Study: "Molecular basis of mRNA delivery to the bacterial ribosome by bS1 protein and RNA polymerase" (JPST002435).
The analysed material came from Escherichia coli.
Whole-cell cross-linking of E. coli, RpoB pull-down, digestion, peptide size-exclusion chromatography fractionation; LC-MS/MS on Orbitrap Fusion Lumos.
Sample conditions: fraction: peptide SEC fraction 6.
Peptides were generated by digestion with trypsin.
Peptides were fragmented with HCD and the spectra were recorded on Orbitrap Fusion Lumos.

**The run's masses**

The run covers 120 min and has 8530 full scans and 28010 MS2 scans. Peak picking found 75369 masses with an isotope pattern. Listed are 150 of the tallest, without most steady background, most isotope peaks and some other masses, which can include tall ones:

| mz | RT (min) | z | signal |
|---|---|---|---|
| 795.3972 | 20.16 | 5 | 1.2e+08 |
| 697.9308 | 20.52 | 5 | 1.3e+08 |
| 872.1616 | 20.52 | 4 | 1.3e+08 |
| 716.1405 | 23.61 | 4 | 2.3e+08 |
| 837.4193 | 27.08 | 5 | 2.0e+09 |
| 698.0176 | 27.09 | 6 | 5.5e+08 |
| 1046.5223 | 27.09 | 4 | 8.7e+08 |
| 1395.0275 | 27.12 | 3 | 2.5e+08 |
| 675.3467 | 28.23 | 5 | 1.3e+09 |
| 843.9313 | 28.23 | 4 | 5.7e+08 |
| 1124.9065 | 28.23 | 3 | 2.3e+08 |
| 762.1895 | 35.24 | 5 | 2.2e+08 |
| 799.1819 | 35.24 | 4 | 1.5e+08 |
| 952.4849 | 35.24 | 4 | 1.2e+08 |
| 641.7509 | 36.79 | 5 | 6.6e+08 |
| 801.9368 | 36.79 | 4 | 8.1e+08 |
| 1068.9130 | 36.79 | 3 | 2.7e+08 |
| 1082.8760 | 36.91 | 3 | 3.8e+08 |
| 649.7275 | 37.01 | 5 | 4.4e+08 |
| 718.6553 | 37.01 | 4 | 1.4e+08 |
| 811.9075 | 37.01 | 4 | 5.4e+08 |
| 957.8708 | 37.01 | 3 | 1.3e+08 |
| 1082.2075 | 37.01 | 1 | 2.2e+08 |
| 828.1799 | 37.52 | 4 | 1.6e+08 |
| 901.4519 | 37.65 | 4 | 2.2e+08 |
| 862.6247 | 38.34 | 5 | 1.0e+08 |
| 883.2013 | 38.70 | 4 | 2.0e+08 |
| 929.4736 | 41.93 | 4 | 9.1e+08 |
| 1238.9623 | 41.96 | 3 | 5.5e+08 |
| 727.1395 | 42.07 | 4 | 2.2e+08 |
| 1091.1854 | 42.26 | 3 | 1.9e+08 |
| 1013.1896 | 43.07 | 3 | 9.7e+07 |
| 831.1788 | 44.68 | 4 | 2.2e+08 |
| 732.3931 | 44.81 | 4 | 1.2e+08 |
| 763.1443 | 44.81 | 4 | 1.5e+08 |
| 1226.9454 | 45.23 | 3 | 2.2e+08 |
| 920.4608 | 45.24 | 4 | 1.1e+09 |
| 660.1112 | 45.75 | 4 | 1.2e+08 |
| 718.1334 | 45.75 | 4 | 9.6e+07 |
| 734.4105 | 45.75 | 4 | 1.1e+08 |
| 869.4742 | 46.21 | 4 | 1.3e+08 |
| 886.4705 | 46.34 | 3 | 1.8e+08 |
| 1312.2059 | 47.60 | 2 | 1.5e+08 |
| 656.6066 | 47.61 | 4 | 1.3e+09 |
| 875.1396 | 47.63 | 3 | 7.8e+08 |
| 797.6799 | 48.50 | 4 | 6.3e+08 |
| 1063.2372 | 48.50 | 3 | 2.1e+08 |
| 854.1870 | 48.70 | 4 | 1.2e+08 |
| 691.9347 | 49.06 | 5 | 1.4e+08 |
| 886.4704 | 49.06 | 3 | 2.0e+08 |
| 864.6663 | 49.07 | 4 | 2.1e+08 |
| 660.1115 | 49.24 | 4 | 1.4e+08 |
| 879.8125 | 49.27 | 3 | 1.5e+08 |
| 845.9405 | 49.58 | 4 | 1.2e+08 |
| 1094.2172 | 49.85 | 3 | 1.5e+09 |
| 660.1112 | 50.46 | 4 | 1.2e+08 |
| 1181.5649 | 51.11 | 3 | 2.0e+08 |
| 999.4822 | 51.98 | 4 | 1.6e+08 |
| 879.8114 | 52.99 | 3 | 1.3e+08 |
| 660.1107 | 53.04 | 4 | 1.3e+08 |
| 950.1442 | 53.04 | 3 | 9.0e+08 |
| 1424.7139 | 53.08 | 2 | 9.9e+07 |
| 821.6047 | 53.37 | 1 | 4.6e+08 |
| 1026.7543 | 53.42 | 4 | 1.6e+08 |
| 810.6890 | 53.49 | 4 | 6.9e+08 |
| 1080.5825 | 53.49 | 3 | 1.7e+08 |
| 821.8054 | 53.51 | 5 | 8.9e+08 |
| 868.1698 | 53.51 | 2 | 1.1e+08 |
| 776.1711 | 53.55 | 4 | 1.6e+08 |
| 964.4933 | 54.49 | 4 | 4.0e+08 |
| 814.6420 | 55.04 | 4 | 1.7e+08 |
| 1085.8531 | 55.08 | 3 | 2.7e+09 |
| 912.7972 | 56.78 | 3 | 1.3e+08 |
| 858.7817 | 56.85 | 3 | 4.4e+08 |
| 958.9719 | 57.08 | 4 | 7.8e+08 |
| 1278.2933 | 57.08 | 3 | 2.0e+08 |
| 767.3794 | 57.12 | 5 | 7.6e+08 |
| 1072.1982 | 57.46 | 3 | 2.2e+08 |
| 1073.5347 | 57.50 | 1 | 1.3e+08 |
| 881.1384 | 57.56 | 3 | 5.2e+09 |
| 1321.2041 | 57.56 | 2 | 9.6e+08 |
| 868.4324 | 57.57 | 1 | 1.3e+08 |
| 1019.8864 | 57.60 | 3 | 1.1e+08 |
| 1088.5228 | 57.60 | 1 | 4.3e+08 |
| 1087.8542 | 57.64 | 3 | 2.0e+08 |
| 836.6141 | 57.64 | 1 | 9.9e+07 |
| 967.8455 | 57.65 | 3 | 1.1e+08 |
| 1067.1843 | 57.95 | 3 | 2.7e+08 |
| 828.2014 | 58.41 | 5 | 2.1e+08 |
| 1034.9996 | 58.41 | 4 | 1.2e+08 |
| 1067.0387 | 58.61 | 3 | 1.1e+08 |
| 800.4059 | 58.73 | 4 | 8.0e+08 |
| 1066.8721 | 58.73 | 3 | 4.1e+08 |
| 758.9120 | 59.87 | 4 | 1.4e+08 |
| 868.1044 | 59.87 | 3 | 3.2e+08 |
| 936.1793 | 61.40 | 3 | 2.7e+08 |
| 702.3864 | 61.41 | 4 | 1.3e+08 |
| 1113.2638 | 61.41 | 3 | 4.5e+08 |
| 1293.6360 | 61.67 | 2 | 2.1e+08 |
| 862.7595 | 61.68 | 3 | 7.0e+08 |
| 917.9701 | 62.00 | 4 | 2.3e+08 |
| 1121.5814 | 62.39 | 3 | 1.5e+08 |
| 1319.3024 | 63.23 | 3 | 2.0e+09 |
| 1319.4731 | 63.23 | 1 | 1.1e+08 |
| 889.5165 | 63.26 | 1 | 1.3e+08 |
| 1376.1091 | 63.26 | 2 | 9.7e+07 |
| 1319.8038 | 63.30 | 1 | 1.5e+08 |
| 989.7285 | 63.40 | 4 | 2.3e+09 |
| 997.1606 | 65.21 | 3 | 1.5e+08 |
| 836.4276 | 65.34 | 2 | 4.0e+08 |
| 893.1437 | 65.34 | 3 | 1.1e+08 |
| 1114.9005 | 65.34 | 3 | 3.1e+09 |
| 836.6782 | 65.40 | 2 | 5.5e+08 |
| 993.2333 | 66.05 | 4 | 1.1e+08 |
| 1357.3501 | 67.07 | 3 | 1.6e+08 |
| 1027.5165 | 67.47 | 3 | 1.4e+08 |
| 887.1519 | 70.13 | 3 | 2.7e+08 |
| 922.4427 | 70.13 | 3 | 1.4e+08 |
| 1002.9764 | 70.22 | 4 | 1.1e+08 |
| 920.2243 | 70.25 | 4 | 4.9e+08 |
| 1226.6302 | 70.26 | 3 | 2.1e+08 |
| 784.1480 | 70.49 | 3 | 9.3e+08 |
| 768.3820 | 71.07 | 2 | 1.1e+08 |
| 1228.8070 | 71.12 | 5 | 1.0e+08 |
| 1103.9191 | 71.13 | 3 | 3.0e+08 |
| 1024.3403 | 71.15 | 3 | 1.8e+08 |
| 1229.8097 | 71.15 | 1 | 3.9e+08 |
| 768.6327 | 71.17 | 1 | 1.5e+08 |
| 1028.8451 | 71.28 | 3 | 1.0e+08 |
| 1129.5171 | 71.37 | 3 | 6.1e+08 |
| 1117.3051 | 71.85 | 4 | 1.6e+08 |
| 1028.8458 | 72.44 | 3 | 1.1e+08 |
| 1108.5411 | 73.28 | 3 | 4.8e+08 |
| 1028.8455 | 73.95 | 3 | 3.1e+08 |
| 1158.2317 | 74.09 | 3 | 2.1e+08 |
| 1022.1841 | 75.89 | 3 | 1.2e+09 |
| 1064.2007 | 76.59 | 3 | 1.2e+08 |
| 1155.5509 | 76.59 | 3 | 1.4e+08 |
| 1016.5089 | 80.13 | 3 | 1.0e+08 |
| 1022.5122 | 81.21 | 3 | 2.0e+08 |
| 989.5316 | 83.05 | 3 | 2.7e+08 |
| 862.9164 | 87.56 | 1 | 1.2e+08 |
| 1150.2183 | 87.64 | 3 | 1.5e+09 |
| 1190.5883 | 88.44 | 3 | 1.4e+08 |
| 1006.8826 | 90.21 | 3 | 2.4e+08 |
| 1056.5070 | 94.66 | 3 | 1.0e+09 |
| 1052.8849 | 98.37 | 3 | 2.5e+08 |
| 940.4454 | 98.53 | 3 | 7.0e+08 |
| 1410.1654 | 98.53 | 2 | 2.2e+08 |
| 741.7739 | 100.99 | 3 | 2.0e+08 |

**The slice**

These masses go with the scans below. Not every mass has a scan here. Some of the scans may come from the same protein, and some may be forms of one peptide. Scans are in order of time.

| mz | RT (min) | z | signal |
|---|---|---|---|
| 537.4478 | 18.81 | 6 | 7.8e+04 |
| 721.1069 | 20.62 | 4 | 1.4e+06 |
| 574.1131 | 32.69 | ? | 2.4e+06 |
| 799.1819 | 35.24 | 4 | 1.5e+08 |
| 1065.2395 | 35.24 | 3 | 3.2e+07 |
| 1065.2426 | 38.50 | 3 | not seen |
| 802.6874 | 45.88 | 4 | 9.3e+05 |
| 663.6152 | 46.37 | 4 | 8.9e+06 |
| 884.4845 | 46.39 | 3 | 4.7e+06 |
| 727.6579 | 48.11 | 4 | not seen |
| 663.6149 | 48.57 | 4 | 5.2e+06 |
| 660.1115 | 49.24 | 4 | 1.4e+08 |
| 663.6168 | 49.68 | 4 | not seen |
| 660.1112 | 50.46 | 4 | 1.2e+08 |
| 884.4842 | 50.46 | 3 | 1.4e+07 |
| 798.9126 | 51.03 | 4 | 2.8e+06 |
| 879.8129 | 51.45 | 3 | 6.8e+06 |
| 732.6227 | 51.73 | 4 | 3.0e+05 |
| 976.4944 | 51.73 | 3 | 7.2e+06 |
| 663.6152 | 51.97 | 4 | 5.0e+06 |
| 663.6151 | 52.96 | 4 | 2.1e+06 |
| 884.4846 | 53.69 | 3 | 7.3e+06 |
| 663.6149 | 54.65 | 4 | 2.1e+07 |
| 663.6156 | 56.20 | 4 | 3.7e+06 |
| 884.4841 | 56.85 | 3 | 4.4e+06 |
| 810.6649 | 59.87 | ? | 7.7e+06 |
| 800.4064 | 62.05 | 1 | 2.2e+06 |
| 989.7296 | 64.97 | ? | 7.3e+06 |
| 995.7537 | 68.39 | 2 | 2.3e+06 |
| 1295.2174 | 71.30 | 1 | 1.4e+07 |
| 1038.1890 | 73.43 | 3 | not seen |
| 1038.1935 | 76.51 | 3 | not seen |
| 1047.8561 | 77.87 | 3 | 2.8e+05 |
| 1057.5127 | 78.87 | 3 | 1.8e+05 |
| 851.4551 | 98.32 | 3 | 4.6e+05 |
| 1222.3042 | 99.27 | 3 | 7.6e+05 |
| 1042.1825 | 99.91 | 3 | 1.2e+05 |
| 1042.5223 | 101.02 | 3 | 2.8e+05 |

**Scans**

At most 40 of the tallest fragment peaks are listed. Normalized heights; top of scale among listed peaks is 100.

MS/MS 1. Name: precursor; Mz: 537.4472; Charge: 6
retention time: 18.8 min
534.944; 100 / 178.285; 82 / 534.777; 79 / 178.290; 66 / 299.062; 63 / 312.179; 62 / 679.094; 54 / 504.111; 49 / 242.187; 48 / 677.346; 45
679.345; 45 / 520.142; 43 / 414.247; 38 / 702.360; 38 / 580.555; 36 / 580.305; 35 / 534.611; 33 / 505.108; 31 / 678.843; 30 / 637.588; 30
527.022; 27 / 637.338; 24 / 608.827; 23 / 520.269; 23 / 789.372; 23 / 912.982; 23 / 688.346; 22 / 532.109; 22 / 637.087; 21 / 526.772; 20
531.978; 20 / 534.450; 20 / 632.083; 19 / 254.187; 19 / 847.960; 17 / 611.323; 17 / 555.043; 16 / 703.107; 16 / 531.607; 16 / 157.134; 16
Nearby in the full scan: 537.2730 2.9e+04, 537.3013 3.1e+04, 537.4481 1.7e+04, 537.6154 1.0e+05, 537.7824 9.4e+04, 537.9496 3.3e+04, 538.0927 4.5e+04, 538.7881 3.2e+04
Best match: RGSLTC(cam)NLTIHGVQGHVAYPHLADNPVHR (prob. 60%)
Source protein: Succinyl-diaminopimelate desuccinylase (dapE, Q8XBE0), if the peptide is right
Annotated peaks:
534.944,precursor-NH3(6+) 13C2
534.777,precursor-NH3(6+) 13C
312.179,y2
414.247,b4
534.611,precursor-NH3(6+)
637.338,y17(3+)
789.372,b7
534.450,precursor-H2O(6+)

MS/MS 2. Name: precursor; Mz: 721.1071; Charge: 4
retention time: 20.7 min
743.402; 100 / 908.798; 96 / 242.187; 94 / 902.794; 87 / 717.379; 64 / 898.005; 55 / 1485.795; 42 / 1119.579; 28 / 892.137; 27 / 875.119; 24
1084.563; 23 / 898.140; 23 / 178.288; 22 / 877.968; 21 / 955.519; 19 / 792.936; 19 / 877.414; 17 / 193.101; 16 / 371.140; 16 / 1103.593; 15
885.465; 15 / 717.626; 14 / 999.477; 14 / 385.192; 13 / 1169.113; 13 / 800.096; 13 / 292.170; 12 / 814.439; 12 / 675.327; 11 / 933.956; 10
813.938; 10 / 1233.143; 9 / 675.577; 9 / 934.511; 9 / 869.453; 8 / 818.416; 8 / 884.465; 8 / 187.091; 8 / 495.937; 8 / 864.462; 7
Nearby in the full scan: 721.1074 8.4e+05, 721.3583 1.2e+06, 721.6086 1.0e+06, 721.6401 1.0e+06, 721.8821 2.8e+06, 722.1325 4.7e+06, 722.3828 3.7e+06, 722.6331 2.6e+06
Best match: unidentified

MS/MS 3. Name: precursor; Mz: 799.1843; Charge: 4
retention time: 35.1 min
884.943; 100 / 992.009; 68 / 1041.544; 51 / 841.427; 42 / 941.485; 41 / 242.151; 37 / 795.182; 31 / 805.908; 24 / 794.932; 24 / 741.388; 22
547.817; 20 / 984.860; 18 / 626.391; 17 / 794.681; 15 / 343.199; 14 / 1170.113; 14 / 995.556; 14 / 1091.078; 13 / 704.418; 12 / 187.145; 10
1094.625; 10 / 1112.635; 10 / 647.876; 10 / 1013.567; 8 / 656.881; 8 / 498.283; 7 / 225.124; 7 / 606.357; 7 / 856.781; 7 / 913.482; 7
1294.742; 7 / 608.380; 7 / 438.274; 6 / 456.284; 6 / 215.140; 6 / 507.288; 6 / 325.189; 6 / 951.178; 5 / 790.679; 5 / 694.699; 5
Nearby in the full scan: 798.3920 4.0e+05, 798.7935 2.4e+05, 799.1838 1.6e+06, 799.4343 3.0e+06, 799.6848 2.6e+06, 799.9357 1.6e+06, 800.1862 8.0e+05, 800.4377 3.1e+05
Best match: LQTLGLTQGTVVTISAEGEDEQKAVEHLVK (prob. 90%)
Source protein: Phosphocarrier protein HPr (ptsH, P0AA06)
Annotated peaks:
884.943,y16(2+)
992.009,y18(2+)
1041.544,y19(2+)
841.427,y15(2+)
941.485,y17(2+)
242.151,b2
795.182,precursor-NH3(4+) 13C
805.908,y14(2+)
794.932,precursor-NH3(4+)
741.388,y13(2+)
984.860,y28(3+)
626.391,b6
794.681,precursor-H2O(4+)
343.199,b3
1170.113,y22(2+)
995.556,b10-H2O
1091.078,y20(2+)
187.145,internal TL-CO
1094.625,b11-H2O
1112.635,b11
1013.567,b10
225.124,b2-NH3
856.781,y24(3+)
913.482,y26(3+)
1294.742,b13-H2O
608.380,b6-H2O
438.274,b4-H2O
456.284,b4
215.140,internal TL
325.189,b3-H2O
951.178,y27(3+)
694.699,y19(3+)

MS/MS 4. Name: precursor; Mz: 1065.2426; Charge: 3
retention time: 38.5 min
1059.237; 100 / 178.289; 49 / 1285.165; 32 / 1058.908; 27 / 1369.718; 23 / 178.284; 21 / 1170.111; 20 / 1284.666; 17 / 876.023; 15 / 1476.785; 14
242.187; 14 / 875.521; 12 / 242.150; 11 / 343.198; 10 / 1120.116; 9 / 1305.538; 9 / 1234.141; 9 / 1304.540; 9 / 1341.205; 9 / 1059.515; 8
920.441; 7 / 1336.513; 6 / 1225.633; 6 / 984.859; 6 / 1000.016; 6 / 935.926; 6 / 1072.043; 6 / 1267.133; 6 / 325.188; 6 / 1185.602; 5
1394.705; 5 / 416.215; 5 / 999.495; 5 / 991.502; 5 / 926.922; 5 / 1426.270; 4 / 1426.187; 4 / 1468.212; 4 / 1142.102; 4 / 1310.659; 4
Same neutral mass as scan 3, at another charge, but 3 min later. Recurring here: scan 3's b2, b3, y22(2+) and y28(3+).
Best match: LQTLGLTQGTVVTISAEGEDEQKAVEHLVK (prob. 90%)
Source protein: Phosphocarrier protein HPr (ptsH, P0AA06)
Annotated peaks:
1059.237,precursor-H2O(3+)
1285.165,b25(2+)
1369.718,y26(2+)
1170.111,y22(2+)
1284.666,y24(2+)
1476.785,y28(2+)
242.150,b2
343.198,b3
1234.141,y23(2+)
1341.205,y25(2+)
1225.633,y23-NH3(2+)
984.859,y28(3+)
325.188,b3-H2O
1426.270,y27(2+)

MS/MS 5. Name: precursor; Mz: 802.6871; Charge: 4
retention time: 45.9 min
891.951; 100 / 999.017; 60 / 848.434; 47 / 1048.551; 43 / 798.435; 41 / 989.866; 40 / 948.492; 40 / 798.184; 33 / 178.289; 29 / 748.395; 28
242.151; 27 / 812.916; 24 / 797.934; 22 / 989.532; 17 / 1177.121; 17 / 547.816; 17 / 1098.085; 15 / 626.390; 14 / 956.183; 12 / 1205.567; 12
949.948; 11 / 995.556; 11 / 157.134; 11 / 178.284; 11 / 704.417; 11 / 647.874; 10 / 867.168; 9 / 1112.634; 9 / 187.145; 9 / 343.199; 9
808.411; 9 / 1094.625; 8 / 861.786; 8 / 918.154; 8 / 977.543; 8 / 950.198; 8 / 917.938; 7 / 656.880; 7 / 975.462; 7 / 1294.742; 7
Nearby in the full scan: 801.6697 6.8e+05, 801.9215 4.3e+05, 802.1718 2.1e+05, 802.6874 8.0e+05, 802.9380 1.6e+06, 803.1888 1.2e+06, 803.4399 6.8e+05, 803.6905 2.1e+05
Best match: LQTLGLTQGTVVTISAEGEDE(me)QKAVEHLVK (prob. 10%) or LQTLGLTQGTVVTISAEGE(me)DEQKAVEHLVK (prob. 10%) or LQTLGLTQGTVVTISAEGEDEQKAVE(me)HLVK (prob. 10%)
Source protein: Phosphocarrier protein HPr (ptsH, P0AA06), if the peptide is right
Annotated peaks for the leading candidate:
891.951,y16(2+)
999.017,y18(2+)
848.434,y15(2+)
1048.551,y19(2+)
798.435,precursor-NH3(4+)
989.866,y28(3+) 13C
948.492,y17(2+)
798.184,precursor-H2O(4+)
748.395,y13(2+)
242.151,b2
812.916,y14(2+)
989.532,y28(3+)
1177.121,y22(2+)
1098.085,y20(2+)
626.390,b6
995.556,b10-H2O
1112.634,b11
343.199,b3
1094.625,b11-H2O
918.154,y26(3+)
1294.742,b13-H2O

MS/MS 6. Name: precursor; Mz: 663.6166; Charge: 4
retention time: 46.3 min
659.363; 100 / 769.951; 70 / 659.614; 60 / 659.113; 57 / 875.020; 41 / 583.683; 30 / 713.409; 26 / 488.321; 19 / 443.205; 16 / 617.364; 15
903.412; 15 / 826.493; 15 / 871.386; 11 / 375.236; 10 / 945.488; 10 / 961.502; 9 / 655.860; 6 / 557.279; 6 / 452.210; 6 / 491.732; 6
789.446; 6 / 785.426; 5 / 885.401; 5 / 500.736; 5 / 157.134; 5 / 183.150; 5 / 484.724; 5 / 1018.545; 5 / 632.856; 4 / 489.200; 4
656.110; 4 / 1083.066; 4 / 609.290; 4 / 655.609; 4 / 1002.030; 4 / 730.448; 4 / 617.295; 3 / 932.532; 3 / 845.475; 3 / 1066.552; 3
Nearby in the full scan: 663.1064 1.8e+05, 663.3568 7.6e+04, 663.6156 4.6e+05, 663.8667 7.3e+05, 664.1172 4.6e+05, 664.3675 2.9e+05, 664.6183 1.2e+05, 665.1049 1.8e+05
Best match: unidentified

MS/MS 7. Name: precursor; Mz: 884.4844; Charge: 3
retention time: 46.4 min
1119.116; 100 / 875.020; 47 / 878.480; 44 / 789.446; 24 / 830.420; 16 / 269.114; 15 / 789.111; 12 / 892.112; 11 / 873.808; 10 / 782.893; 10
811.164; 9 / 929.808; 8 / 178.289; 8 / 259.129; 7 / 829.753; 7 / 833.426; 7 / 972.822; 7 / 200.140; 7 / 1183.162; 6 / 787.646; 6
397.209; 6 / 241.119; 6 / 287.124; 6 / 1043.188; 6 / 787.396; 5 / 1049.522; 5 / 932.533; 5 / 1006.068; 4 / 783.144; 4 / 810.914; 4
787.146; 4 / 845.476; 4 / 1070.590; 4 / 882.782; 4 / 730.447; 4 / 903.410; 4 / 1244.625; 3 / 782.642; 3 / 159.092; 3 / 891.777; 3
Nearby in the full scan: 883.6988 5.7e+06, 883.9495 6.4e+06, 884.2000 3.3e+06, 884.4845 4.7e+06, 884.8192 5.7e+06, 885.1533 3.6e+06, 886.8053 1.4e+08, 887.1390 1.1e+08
Best match: E(me)E(me)KPEFDPILLRPVDDLELTVR (prob. 40%)
Source protein: DNA-directed RNA polymerase subunit alpha (rpoA, P0A7Z6), if the peptide is right
Annotated peaks:
1119.116,y19(2+)
875.020,y15(2+)
878.480,precursor-H2O(3+)
789.446,y20(3+) 13C
269.114,b2-H2O
789.111,y20(3+)
259.129,a2
1183.162,y20(2+)
397.209,b3-H2O
287.124,b2
932.533,y16(2+)
1006.068,y17(2+)
845.476,y7
1070.590,y18(2+)
730.447,y6
903.410,b7

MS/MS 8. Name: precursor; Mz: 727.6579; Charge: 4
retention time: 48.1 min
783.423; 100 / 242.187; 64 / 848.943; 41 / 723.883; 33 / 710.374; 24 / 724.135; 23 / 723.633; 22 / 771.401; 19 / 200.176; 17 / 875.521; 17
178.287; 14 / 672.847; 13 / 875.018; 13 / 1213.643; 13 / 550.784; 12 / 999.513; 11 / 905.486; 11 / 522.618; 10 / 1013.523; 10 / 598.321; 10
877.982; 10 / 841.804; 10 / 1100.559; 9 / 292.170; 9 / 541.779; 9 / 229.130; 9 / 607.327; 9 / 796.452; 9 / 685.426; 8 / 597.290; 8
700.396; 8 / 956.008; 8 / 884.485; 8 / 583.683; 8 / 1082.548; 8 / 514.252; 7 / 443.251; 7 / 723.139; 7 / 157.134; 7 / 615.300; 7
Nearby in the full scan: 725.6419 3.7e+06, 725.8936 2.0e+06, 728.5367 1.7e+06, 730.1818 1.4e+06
Best match: AEAIHYIGDLVQRTEVELLKTPNLGK (prob. 60%)
Source protein: DNA-directed RNA polymerase subunit alpha (rpoA, P0A7Z6), if the peptide is right
Annotated peaks:
848.943,b15(2+)
841.804,y22(3+)
723.139,precursor-H2O(4+)

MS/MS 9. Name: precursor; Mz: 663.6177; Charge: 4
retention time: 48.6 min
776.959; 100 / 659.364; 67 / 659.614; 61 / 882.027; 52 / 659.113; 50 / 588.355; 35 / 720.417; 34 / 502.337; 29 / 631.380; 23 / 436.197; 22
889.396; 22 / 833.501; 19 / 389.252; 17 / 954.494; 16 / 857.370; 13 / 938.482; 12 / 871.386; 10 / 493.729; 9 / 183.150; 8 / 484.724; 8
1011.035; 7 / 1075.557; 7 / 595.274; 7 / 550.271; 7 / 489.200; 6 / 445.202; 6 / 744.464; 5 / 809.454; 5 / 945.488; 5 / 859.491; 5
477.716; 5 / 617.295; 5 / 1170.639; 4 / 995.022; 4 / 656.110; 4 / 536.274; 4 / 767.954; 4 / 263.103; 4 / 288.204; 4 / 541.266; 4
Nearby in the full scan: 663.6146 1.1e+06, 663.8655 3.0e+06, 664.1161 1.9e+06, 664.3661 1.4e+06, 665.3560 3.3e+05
Best match: EEKPEFD(me)PILLRPVDDLELTVR(me) (prob. 45%) or EE(me)KPEFDPILLRPVDDLELTVR(me) (prob. 10%) or E(me)EKPEFDPILLRPVDDLELTVR(me) (prob. 10%) or EEKPE(me)FDPILLRPVDDLELTVR(me) (prob. 10%)
Source protein: DNA-directed RNA polymerase subunit alpha (rpoA, P0A7Z6)
Annotated peaks for the leading candidate:
776.959,y13(2+)
659.364,precursor-NH3(4+)
659.614,precursor-NH3(4+) 13C
882.027,y15(2+)
659.113,precursor-H2O(4+)
588.355,y15(3+)
720.417,y12(2+)
502.337,y4
631.380,y5
436.197,b7-H2O(2+)
889.396,b7
833.501,y14(2+)
389.252,y3
954.494,b16(2+)
871.386,b7-H2O
493.729,b8(2+)
484.724,b8-H2O(2+)
1011.035,b17(2+)
1075.557,b18(2+)
595.274,b5-H2O
550.271,b9(2+)
445.202,b7(2+)
744.464,y6
945.488,b16-H2O(2+)
859.491,y7
1170.639,y10
767.954,y13-H2O(2+)
288.204,y2
541.266,b9-H2O(2+)

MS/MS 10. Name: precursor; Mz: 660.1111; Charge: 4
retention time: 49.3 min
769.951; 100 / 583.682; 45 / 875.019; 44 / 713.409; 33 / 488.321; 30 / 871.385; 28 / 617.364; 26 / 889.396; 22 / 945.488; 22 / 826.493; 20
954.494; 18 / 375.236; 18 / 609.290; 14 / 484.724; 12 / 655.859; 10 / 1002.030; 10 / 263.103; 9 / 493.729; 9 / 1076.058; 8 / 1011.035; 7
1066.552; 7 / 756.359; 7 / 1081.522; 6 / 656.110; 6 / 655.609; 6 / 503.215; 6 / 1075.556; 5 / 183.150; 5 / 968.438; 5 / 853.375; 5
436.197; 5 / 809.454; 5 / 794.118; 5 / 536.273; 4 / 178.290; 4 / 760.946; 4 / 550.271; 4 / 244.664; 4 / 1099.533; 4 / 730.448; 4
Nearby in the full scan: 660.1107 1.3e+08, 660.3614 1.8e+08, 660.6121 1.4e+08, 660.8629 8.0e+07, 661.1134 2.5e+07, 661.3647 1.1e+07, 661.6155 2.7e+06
Best match: EEKPE(me)FDPILLRPVDDLELTVR (prob. 10%) or E(me)EKPEFDPILLRPVDDLELTVR (prob. 10%) or EE(me)KPEFDPILLRPVDDLELTVR (prob. 10%)
Source protein: DNA-directed RNA polymerase subunit alpha (rpoA, P0A7Z6), if the peptide is right
Annotated peaks for the leading candidate:
769.951,y13(2+)
583.682,y15(3+)
875.019,y15(2+)
713.409,y12(2+)
488.321,y4
871.385,b7-H2O
617.364,y5
889.396,b7
945.488,b16-H2O(2+)
826.493,y14(2+)
954.494,b16(2+)
375.236,y3
609.290,b5-H2O
484.724,b8-H2O(2+)
655.859,precursor-NH3(4+)
1002.030,b17-H2O(2+)
263.103,internal FD
493.729,b8(2+)
1076.058,b18(2+) 13C
1011.035,b17(2+)
1066.552,b18-H2O(2+)
756.359,b6-H2O
1081.522,b9-H2O
656.110,precursor-NH3(4+) 13C
655.609,precursor-H2O(4+)
503.215,internal PE(me)FD
1075.556,b18(2+)
968.438,b8-H2O
436.197,b7-H2O(2+)
760.946,y13-H2O(2+)
550.271,b9(2+)
244.664,y4(2+)
1099.533,b9
730.448,y6

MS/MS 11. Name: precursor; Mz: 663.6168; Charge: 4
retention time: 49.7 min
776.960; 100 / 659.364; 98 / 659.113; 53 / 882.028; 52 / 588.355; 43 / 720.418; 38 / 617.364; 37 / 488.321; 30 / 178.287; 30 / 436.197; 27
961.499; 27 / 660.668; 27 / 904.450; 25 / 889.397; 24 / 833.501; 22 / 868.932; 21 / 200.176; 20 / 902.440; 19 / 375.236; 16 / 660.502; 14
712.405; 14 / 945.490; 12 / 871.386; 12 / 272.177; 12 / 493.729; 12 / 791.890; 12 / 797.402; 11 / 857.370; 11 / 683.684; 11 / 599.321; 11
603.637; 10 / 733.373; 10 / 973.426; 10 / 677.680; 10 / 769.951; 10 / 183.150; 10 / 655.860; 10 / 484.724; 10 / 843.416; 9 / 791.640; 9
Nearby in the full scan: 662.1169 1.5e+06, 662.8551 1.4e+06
Best match: no confident match

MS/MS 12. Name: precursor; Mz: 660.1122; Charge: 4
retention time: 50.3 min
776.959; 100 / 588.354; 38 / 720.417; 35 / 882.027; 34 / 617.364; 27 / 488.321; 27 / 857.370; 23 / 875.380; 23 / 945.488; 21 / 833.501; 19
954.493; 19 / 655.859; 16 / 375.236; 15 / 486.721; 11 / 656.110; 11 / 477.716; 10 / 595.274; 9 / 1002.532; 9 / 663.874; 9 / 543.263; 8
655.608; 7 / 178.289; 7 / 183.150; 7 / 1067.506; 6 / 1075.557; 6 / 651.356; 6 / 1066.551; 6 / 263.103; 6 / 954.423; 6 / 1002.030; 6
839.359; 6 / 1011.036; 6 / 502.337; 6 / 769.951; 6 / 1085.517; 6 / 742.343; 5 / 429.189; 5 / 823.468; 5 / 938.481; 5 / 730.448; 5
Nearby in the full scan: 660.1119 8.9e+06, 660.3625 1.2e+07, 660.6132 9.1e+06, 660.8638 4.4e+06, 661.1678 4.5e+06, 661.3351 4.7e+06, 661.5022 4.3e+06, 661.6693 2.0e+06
Best match: unassigned

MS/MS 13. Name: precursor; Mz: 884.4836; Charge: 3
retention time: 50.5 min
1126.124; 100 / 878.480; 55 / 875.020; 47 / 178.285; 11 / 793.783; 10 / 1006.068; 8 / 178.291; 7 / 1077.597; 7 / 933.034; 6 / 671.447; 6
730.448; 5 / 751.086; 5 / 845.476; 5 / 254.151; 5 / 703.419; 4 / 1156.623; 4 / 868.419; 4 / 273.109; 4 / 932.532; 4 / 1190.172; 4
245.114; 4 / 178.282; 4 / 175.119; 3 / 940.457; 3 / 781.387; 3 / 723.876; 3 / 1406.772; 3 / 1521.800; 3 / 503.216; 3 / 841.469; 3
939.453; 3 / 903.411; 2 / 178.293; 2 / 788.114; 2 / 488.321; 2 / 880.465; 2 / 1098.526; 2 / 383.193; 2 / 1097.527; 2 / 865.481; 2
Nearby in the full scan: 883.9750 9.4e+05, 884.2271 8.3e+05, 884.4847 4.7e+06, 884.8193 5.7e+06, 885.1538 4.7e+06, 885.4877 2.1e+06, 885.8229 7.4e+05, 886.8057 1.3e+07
Best match: E(me)EKPE(me)FDPILLRPVDDLELTVR (prob. 45%) or EE(me)KPE(me)FDPILLRPVDDLELTVR (prob. 45%)
Source protein: DNA-directed RNA polymerase subunit alpha (rpoA, P0A7Z6)
Annotated peaks for the leading candidate:
1126.124,y19(2+)
878.480,precursor-H2O(3+)
875.020,y15(2+)
793.783,y20(3+)
1006.068,y17(2+)
1077.597,y18(2+)
933.034,y16(2+) 13C
730.448,y6
751.086,y19(3+)
845.476,y7
1156.623,y10
273.109,b2
932.532,y16(2+)
1190.172,y20(2+)
245.114,a2
175.119,y1
503.216,internal PE(me)FD
903.411,b7
488.321,y4
383.193,b3-H2O

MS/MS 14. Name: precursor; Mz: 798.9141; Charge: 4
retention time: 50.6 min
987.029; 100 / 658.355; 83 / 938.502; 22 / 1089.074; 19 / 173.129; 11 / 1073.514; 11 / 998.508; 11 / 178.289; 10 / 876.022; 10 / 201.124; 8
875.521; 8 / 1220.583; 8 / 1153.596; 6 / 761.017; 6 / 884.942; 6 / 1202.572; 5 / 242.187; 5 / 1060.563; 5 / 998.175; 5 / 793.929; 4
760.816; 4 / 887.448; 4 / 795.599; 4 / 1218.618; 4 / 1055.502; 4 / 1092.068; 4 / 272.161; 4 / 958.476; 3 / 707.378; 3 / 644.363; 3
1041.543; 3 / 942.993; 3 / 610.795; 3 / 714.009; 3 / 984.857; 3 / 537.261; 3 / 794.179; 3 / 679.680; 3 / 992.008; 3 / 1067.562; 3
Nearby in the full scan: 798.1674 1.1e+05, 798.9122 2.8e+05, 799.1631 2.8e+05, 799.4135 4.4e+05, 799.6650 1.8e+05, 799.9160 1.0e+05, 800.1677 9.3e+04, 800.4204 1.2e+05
Best match: SIASTALNEEGFPPDVIEAALAHVDKNEVR (prob. 90%)
Source protein: Prophage integrase IntA (intA, P32053)
Annotated peaks:
987.029,y18(2+)
658.355,y18(3+)
938.502,y17(2+)
1089.074,y20(2+)
173.129,a2
1073.514,b11
998.508,y28(3+) 13C
201.124,b2
1220.583,b12
1153.596,y21(2+)
1202.572,b12-H2O
1060.563,y19(2+)
998.175,y28(3+)
887.448,b9
1055.502,b11-H2O
272.161,b3
707.378,y19(3+)
644.363,b7
1067.562,y9

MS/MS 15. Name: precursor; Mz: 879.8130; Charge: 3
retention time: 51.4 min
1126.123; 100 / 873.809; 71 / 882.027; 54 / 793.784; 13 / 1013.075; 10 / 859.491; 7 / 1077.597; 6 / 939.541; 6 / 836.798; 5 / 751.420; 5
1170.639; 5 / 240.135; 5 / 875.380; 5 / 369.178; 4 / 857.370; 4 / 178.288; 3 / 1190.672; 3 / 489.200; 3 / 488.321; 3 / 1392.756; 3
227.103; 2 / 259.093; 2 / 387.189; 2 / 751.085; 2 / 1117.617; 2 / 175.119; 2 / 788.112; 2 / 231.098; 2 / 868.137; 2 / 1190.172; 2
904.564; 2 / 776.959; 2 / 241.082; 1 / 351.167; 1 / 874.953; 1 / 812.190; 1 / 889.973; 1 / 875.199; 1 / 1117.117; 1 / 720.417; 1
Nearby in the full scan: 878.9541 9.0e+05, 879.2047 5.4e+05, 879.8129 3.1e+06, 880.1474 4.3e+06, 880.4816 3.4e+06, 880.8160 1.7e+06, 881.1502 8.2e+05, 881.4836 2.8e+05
Best match: none found

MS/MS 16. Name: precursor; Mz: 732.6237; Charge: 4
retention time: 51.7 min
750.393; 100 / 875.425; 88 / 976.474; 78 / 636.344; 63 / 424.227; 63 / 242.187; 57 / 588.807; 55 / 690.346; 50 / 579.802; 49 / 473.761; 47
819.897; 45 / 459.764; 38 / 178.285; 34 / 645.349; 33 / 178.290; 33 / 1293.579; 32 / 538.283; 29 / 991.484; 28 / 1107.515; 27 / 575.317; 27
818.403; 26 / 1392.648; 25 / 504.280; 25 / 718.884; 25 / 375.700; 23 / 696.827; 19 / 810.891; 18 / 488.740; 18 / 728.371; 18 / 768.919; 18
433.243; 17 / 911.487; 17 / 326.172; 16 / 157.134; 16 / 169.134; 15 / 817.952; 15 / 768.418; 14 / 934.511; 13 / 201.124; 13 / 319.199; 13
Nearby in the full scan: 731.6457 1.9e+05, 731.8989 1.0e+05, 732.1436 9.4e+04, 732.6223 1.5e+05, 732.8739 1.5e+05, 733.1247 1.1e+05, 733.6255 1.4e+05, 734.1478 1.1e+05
Best match: QVHASINPVETLFVVDAMTGQDAANTAK (prob. 99%)
Source protein: Signal recognition particle protein (ffh, P0AGD9)
Annotated peaks:
750.393,b7
875.425,y9
976.474,y10
636.344,b6
424.227,b8(2+)
588.807,b11(2+)
690.346,y7
579.802,b11-H2O(2+)
473.761,b9(2+)
819.897,y16(2+)
645.349,b12(2+)
1293.579,y13
538.283,b10(2+)
991.484,y19(2+)
1107.515,y11
575.317,y6
818.403,y8
1392.648,y14
504.280,y5
718.884,b13(2+)
375.700,b7(2+)
696.827,y14(2+)
810.891,y16-H2O(2+)
488.740,y10(2+)
728.371,precursor-NH3(4+)
768.919,b14(2+) 13C
433.243,y4
326.172,internal PVE
817.952,b15(2+)
768.418,b14(2+)
201.124,y2-NH3
319.199,y3

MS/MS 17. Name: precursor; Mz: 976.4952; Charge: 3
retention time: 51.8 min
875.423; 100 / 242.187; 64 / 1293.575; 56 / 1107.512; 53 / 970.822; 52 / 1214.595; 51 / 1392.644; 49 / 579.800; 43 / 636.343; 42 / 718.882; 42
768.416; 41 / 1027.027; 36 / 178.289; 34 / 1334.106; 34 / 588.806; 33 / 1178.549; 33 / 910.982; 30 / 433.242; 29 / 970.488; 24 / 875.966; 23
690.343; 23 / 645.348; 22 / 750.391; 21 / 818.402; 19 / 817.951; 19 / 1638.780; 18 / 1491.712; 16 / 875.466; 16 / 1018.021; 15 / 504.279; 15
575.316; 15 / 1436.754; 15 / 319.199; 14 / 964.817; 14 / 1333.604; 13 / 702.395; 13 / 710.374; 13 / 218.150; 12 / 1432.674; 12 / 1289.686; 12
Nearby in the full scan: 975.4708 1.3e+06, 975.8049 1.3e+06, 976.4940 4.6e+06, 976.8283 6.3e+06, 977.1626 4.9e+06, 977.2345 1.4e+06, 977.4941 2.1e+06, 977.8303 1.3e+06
Same neutral mass as scan 16, at another charge and at about the same time. The peaks in common include scan 16's y5, y6, y7, y8, y9, y11, y13 and y14.
Best match: QVHASINPVETLFVVDAMTGQDAANTAK (prob. 99%)
Source protein: Signal recognition particle protein (ffh, P0AGD9)
Annotated peaks:
875.423,y9
1293.575,y13
1107.512,y11
970.822,precursor-NH3(3+)
1392.644,y14
579.800,b11-H2O(2+)
636.343,b6
718.882,b13(2+)
768.416,b14(2+)
1027.027,b19(2+)
588.806,b11(2+)
1178.549,y12
910.982,b17(2+)
433.242,y4
970.488,precursor-H2O(3+)
875.966,b16(2+) 13C
690.343,y7
645.348,b12(2+)
750.391,b7
818.402,y8
817.951,b15(2+)
1638.780,y16
1491.712,y15
875.466,b16(2+)
1018.021,b19-H2O(2+)
504.279,y5
575.316,y6
1436.754,b13
319.199,y3
710.374,b13-NH3(2+)
218.150,y2
1289.686,b12

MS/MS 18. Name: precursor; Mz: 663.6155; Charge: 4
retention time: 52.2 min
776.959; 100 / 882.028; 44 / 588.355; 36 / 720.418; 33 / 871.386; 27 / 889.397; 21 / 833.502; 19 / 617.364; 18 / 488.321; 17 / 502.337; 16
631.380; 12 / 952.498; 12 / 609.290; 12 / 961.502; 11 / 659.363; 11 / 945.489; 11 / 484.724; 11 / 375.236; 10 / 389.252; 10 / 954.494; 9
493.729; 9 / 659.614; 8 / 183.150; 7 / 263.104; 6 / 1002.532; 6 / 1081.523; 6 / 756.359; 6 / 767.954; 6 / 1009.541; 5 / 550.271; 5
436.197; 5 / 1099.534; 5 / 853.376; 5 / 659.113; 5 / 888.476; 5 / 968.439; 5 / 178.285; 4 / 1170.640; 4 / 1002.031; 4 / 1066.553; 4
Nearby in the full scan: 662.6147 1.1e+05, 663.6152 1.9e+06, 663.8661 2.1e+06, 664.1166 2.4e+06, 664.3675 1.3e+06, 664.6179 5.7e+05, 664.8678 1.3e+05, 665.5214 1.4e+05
Best match: no reliable match

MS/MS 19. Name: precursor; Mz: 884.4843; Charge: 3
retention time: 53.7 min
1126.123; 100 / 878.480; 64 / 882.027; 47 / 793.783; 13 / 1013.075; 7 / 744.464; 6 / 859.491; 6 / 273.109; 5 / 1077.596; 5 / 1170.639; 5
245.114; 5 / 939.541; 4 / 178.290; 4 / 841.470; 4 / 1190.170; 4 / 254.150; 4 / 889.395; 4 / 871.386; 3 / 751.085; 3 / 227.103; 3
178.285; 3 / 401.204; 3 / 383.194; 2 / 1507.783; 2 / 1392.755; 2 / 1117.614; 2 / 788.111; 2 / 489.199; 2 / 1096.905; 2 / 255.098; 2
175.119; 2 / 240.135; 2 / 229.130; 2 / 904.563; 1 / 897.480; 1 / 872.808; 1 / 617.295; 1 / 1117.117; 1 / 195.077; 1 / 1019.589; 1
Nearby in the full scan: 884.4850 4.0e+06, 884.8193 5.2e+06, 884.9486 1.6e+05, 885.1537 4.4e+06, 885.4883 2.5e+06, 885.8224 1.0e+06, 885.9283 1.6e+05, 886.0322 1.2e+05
Best match: E(me)EKPEFDPILLRPVDDLE(me)LTVR (prob. 20%) or EE(me)KPEFDPILLRPVDDLE(me)LTVR (prob. 20%)
Source protein: DNA-directed RNA polymerase subunit alpha (rpoA, P0A7Z6), if the peptide is right
Annotated peaks for the leading candidate:
1126.123,y19(2+)
878.480,precursor-H2O(3+)
882.027,y15(2+)
793.783,y20(3+)
1013.075,y17(2+)
744.464,y6
859.491,y7
273.109,b2
1077.596,y18(2+)
1170.639,y10
245.114,a2
939.541,y16(2+)
1190.170,y20(2+)
889.395,b7
871.386,b7-H2O
751.085,y19(3+)
227.103,internal PE
401.204,b3
383.194,b3-H2O
1117.614,y19-NH3(2+)
489.199,internal PEFD
255.098,b2-H2O
175.119,y1
1117.117,y19-H2O(2+)

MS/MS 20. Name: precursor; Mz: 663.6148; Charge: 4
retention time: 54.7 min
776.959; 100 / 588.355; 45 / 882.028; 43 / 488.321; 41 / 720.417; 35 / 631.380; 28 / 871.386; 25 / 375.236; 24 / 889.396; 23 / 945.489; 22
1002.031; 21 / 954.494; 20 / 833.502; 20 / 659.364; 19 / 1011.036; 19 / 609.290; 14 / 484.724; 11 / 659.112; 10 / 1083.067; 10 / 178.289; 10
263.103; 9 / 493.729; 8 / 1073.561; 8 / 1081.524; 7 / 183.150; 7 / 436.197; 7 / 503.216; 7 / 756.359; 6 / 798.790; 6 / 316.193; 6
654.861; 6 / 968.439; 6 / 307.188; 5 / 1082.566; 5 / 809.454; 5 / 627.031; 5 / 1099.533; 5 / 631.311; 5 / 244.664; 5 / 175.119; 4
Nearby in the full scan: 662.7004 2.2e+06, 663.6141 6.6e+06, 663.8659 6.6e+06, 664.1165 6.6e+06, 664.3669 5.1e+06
Best match: EEKPE(me)FDPILLRPVDDLE(me)LTVR (prob. 10%) or E(me)EKPEFDPILLRPVDDLE(me)LTVR (prob. 10%) or EE(me)KPEFDPILLRPVDDLE(me)LTVR (prob. 10%)
Source protein: DNA-directed RNA polymerase subunit alpha (rpoA, P0A7Z6), if the peptide is right
Annotated peaks for the leading candidate:
776.959,y13(2+)
588.355,y15(3+)
882.028,y15(2+)
488.321,y4
720.417,y12(2+)
631.380,y5
871.386,b7-H2O
375.236,y3
889.396,b7
945.489,b16-H2O(2+)
1002.031,b17-H2O(2+)
954.494,b16(2+)
833.502,y14(2+)
659.364,precursor-NH3(4+)
1011.036,b17(2+)
609.290,b5-H2O
484.724,b8-H2O(2+)
659.112,precursor-H2O(4+)
1083.067,b18(2+) 13C
263.103,internal FD
493.729,b8(2+)
1073.561,b18-H2O(2+)
1081.524,b9-H2O
436.197,b7-H2O(2+)
503.216,internal PE(me)FD
756.359,b6-H2O
316.193,y5(2+)
968.439,b8-H2O
307.188,y5-H2O(2+)
1082.566,b18(2+)
1099.533,b9
244.664,y4(2+)
175.119,y1

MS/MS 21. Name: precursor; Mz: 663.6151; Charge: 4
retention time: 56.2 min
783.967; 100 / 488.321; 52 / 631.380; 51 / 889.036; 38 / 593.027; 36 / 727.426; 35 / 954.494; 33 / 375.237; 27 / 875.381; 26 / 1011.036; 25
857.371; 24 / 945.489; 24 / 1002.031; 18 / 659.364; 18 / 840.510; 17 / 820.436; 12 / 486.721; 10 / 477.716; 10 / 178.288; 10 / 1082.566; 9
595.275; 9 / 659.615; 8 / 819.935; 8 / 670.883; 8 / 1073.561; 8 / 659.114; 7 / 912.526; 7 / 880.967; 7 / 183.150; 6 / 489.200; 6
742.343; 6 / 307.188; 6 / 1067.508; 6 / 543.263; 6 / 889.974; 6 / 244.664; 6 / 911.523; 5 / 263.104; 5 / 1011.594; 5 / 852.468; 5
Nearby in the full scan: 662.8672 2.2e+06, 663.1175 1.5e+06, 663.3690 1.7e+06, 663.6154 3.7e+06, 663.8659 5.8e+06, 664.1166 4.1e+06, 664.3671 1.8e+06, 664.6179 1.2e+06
Best match: unassigned

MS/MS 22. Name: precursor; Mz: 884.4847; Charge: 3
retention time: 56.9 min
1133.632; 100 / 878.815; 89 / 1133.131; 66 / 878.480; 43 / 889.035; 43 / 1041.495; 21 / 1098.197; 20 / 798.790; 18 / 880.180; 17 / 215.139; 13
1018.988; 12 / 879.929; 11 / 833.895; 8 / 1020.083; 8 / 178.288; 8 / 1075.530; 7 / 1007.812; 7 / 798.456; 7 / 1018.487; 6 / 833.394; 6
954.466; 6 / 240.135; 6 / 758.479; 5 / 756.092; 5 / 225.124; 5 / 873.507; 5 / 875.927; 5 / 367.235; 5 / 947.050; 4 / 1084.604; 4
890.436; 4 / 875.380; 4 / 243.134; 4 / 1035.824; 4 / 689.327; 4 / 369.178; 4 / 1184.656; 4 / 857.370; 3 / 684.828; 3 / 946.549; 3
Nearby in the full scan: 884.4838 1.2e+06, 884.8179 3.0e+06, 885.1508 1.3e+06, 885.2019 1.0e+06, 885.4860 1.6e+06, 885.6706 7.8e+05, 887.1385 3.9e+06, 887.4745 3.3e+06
Best match: EEKPEFDPILLRPVDDLE(me)LTVR(me) (prob. 30%) or EEKPEFDPILLRPVDD(me)LE(me)LTVR (prob. 5%)
Source protein: DNA-directed RNA polymerase subunit alpha (rpoA, P0A7Z6), if the peptide is right
Annotated peaks for the leading candidate:
1133.632,y19(2+) 13C
878.815,precursor-NH3(3+)
1133.131,y19(2+)
878.480,precursor-H2O(3+)
889.035,y15(2+)
798.790,y20(3+) 13C
215.139,internal LT
1020.083,y17(2+)
798.456,y20(3+)
758.479,y6
873.507,y7
947.050,y16(2+) 13C
1084.604,y18(2+)
875.380,b7
369.178,b3-H2O
1184.656,y10
857.370,b7-H2O
946.549,y16(2+)

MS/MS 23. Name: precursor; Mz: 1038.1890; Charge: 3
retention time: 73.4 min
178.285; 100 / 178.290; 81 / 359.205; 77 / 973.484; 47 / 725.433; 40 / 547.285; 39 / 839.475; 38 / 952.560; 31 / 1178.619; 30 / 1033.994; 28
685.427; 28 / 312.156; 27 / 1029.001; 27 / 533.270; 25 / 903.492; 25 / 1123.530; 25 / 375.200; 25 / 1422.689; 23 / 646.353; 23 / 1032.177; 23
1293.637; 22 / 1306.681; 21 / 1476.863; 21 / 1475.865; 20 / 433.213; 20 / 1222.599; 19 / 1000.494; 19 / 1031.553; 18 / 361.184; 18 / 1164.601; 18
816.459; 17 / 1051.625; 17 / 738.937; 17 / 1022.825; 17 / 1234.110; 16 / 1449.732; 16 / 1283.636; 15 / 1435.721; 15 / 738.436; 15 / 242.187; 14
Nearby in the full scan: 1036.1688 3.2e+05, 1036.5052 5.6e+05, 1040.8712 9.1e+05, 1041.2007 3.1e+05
Best match: unidentified

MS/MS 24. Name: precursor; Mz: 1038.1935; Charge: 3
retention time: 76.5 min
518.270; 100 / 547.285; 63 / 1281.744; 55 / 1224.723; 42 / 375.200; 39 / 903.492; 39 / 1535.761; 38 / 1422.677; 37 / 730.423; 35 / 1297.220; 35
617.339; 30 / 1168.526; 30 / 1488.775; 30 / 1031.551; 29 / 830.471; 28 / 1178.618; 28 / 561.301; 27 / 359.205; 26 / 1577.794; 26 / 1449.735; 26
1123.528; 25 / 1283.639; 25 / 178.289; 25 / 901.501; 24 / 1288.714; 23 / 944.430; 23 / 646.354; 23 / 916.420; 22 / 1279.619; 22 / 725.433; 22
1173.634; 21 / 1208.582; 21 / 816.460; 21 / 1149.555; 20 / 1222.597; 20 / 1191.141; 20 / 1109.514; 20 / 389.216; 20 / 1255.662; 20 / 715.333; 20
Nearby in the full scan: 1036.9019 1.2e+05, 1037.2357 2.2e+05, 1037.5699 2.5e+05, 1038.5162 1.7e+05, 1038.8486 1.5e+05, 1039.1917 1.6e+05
Best match: none found

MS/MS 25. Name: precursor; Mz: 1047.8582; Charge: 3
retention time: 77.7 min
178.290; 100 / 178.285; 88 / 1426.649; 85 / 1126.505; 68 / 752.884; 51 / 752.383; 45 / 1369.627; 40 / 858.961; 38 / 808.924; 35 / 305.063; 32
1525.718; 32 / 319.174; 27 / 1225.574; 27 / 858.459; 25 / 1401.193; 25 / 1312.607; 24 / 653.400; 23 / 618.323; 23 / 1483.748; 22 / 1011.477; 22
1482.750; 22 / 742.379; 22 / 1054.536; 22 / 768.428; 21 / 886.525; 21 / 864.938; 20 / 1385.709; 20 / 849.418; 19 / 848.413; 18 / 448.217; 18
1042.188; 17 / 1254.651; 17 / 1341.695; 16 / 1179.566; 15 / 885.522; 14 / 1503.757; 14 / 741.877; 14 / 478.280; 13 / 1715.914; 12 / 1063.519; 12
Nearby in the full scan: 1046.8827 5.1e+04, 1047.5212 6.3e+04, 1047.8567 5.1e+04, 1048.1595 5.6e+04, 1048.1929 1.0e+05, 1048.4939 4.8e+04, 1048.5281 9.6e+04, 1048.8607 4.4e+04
Best match: QGVGLVVDPM(ox)SLQYLVGGSVDYTEGLEGSR (prob. 90%)
Source protein: Iron-sulfur cluster insertion protein ErpA (erpA, P0ACC5)
Annotated peaks:
1426.649,y14
1126.505,y10
1369.627,y13
1525.718,y15
319.174,y3
1225.574,y11
1312.607,y12
653.400,b7
618.323,y6
1011.477,y9
768.428,b8
849.418,y8 13C
848.413,y8
448.217,y4
1042.188,precursor-NH3(3+)
1503.757,b14
1715.914,b16

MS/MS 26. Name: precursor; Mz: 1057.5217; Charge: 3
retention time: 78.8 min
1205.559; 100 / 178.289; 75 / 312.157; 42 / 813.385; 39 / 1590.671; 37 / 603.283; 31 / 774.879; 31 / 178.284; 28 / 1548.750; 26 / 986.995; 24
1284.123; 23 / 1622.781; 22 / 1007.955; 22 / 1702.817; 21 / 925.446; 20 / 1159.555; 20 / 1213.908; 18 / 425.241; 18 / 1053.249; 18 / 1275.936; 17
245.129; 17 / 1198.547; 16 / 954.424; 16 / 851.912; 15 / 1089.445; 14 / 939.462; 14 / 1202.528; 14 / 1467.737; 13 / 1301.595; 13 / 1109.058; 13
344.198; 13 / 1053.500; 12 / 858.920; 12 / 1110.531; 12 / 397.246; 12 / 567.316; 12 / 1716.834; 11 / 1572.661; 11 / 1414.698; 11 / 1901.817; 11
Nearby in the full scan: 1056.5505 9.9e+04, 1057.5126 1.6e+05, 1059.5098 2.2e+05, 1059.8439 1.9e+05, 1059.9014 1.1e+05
Best match: LQYTDEGFPFPIDVPFVPSDNPTGAYQR (prob. 60%)
Source protein: Evolved beta-galactosidase subunit alpha (ebgA, P06864), if the peptide is right
Annotated peaks:
1205.559,y11
312.157,internal DVP
603.283,y11(2+)
774.879,y14(2+)
1548.750,y14
986.995,y18(2+)
1622.781,b14
1702.817,b15-NH3
425.241,internal PIDV
1198.547,b10
954.424,b8
1109.058,y20(2+)
344.198,internal VPF

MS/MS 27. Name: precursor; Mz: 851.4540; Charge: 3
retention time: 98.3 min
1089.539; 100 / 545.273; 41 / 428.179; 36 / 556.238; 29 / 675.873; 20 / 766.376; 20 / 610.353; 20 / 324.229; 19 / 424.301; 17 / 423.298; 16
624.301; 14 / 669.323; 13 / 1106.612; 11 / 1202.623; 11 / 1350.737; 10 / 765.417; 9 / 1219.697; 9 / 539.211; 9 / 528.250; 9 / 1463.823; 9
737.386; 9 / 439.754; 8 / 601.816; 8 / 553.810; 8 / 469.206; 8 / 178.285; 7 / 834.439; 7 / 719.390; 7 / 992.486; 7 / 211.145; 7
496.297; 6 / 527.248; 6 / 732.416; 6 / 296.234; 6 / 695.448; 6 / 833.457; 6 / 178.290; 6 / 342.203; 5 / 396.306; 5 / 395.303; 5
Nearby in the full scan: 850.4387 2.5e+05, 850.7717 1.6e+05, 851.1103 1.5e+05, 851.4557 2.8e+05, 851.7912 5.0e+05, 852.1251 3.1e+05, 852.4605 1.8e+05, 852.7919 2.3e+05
Best match: QTPPDLILLDLMLPGTDGLTLC(cam)R (prob. 90%)
Source protein: Transcriptional regulatory protein BaeR (baeR, P69228)
Annotated peaks:
1089.539,y10
545.273,y10(2+)
428.179,internal PGTDG
1106.612,b10
1202.623,y11
1350.737,b12
765.417,b7
1219.697,b11
1463.823,b13
601.816,y11(2+)
719.390,y6
992.486,y9
211.145,internal LP
342.203,internal DLI

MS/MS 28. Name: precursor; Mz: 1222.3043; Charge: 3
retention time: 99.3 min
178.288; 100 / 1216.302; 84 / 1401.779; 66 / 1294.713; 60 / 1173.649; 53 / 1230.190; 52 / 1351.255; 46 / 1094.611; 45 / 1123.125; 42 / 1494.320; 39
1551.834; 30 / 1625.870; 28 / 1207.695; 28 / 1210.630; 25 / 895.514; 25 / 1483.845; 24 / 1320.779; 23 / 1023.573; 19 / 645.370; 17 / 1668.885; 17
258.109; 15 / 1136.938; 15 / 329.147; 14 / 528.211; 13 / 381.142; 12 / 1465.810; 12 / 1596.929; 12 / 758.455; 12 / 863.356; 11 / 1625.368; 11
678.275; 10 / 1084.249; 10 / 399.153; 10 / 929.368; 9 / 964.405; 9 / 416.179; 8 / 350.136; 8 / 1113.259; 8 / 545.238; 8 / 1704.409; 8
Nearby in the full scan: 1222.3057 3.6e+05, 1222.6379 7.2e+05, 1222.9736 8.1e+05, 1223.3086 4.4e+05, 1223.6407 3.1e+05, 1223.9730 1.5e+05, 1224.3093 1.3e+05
Best match: QEASFDGQTLELTGTEFTLLYLLAQHLGQVVSR (prob. 99%)
Source protein: Transcriptional regulatory protein CpxR (cpxR, P0AE89)
Annotated peaks:
1216.302,precursor-H2O(3+)
1401.779,y25(2+)
1294.713,y23(2+)
1173.649,y21(2+)
1230.190,y22(2+)
1351.255,y24(2+)
1094.611,y10
1123.125,y20(2+)
1494.320,y27(2+)
1551.834,y28(2+)
1625.870,y29(2+) 13C
1207.695,y11
895.514,y8
1483.845,y13
1320.779,y12
1023.573,y9
645.370,y6
1668.885,y30(2+)
258.109,b2
329.147,b3
1465.810,y26(2+)
1596.929,y14
758.455,y7
863.356,b8
1625.368,y29(2+)
678.275,b6
399.153,b4-NH3
964.405,b9
416.179,b4
350.136,internal SFD
545.238,b5-H2O
1704.409,y31(2+)

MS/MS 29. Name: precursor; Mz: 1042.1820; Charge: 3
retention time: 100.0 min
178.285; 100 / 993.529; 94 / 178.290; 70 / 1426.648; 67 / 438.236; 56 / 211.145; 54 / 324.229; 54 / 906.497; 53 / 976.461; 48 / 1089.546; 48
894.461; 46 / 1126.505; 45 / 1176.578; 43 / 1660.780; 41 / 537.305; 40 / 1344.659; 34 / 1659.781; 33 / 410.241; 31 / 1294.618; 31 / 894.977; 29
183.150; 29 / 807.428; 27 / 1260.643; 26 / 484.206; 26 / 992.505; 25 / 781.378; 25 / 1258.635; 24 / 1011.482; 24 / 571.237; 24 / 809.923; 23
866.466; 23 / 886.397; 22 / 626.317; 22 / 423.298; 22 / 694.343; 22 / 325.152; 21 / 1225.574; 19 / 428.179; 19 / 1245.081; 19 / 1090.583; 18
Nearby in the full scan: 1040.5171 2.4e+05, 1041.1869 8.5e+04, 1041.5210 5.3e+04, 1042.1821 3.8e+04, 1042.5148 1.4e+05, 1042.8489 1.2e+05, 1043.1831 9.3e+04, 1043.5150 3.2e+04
Relative to scan 25, the neutral mass is about 17.03 Da lighter. Recurring here: that scan's y9, y10, y11 and y14.
Best match: (pyro)-QGVGLVVDPM(ox)SLQYLVGGSVDYTEGLEGSR (prob. 90%)
Source protein: Iron-sulfur cluster insertion protein ErpA (erpA, P0ACC5)
Annotated peaks:
1426.648,y14
438.236,b5
1126.505,y10
537.305,b6
410.241,a5
1294.618,y24(2+)
1011.482,y9
325.152,b4
1225.574,y11
1245.081,y23(2+)

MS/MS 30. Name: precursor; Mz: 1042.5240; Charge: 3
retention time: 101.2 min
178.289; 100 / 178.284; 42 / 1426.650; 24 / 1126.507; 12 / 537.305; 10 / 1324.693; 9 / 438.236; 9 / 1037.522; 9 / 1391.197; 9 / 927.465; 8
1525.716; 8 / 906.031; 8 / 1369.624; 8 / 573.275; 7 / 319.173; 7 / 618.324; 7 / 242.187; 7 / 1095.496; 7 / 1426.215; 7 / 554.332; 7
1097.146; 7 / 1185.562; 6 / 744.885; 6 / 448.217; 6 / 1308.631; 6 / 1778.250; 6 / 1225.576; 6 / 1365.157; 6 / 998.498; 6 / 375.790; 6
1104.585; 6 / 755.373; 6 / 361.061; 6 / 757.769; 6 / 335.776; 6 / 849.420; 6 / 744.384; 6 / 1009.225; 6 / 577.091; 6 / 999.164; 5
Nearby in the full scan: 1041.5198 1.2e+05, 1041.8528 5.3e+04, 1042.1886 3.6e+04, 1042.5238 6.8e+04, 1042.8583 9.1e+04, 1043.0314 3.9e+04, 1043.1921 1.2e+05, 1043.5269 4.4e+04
Against scan 25, this peptide measures about 16.00 Da lighter. Recurring here: that scan's y3, y4, y6, y10, y11, y13, y14 and y15.
Best match: QGVGLVVDPMSLQYLVGGSVDYTEGLEGSR (prob. 90%)
Source protein: Iron-sulfur cluster insertion protein ErpA (erpA, P0ACC5)
Annotated peaks:
1426.650,y14
1126.507,y10
537.305,b6-NH3
1324.693,b13
438.236,b5-NH3
1525.716,y15
1369.624,y13
319.173,y3
618.324,y6
554.332,b6
448.217,y4
1225.576,y11

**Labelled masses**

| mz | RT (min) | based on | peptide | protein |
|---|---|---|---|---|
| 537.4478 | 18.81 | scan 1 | RGSLTC(cam)NLTIHGVQGHVAYPHLADNPVHR (uncertain) | dapE, if the peptide is right |
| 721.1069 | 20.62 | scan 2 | unlabelled | - |
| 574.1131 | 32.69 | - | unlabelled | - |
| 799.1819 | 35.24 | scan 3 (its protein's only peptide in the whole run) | LQTLGLTQGTVVTISAEGEDEQKAVEHLVK | ptsH (rests on one peptide) |
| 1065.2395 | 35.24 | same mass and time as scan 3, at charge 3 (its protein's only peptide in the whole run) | LQTLGLTQGTVVTISAEGEDEQKAVEHLVK | ptsH (rests on one peptide) |
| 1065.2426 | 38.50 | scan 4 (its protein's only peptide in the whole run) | LQTLGLTQGTVVTISAEGEDEQKAVEHLVK | ptsH (rests on one peptide) |
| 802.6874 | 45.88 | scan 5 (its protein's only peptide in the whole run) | LQTLGLTQGTVVTISAEGEDE(me)QKAVEHLVK (only a guess) | ptsH, if the peptide is right (rests on one peptide) |
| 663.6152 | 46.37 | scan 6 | unlabelled | - |
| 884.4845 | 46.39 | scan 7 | E(me)E(me)KPEFDPILLRPVDDLELTVR (only a guess) | rpoA, if the peptide is right |
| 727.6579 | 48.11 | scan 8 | AEAIHYIGDLVQRTEVELLKTPNLGK (uncertain) | rpoA, if the peptide is right |
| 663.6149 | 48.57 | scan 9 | EEKPEFD(me)PILLRPVDDLELTVR(me) (site uncertain) | rpoA |
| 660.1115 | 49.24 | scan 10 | EEKPE(me)FDPILLRPVDDLELTVR (only a guess) | rpoA, if the peptide is right |
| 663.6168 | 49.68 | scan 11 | unlabelled | - |
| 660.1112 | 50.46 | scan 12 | unlabelled | - |
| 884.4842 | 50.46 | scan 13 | E(me)EKPE(me)FDPILLRPVDDLELTVR (site uncertain) | rpoA |
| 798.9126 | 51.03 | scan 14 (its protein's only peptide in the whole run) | SIASTALNEEGFPPDVIEAALAHVDKNEVR | intA (rests on one peptide) |
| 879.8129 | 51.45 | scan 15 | unlabelled | - |
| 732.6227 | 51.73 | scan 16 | QVHASINPVETLFVVDAMTGQDAANTAK | ffh |
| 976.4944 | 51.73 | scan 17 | QVHASINPVETLFVVDAMTGQDAANTAK | ffh |
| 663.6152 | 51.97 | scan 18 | unlabelled | - |
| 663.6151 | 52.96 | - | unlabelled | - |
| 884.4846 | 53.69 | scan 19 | E(me)EKPEFDPILLRPVDDLE(me)LTVR (only a guess) | rpoA, if the peptide is right |
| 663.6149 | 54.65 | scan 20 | EEKPE(me)FDPILLRPVDDLE(me)LTVR (only a guess) | rpoA, if the peptide is right |
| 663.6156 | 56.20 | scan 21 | unlabelled | - |
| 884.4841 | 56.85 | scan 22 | EEKPEFDPILLRPVDDLE(me)LTVR(me) (only a guess) | rpoA, if the peptide is right |
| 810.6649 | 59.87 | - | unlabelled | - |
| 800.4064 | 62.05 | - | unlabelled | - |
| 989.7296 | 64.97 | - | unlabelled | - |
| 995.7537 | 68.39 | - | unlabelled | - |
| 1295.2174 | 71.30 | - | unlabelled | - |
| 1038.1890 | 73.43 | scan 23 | unlabelled | - |
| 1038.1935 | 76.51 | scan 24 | unlabelled | - |
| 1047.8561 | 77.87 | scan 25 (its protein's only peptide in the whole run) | QGVGLVVDPM(ox)SLQYLVGGSVDYTEGLEGSR | erpA (rests on one peptide) |
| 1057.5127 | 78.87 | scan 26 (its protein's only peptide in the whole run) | LQYTDEGFPFPIDVPFVPSDNPTGAYQR (uncertain) | ebgA, if the peptide is right (rests on one peptide) |
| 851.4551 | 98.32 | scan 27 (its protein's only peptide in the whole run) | QTPPDLILLDLMLPGTDGLTLC(cam)R | baeR (rests on one peptide) |
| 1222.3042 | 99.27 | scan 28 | QEASFDGQTLELTGTEFTLLYLLAQHLGQVVSR | cpxR |
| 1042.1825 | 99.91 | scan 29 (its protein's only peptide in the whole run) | (pyro)-QGVGLVVDPM(ox)SLQYLVGGSVDYTEGLEGSR | erpA (rests on one peptide) |
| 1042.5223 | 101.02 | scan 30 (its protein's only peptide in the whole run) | QGVGLVVDPMSLQYLVGGSVDYTEGLEGSR | erpA (rests on one peptide) |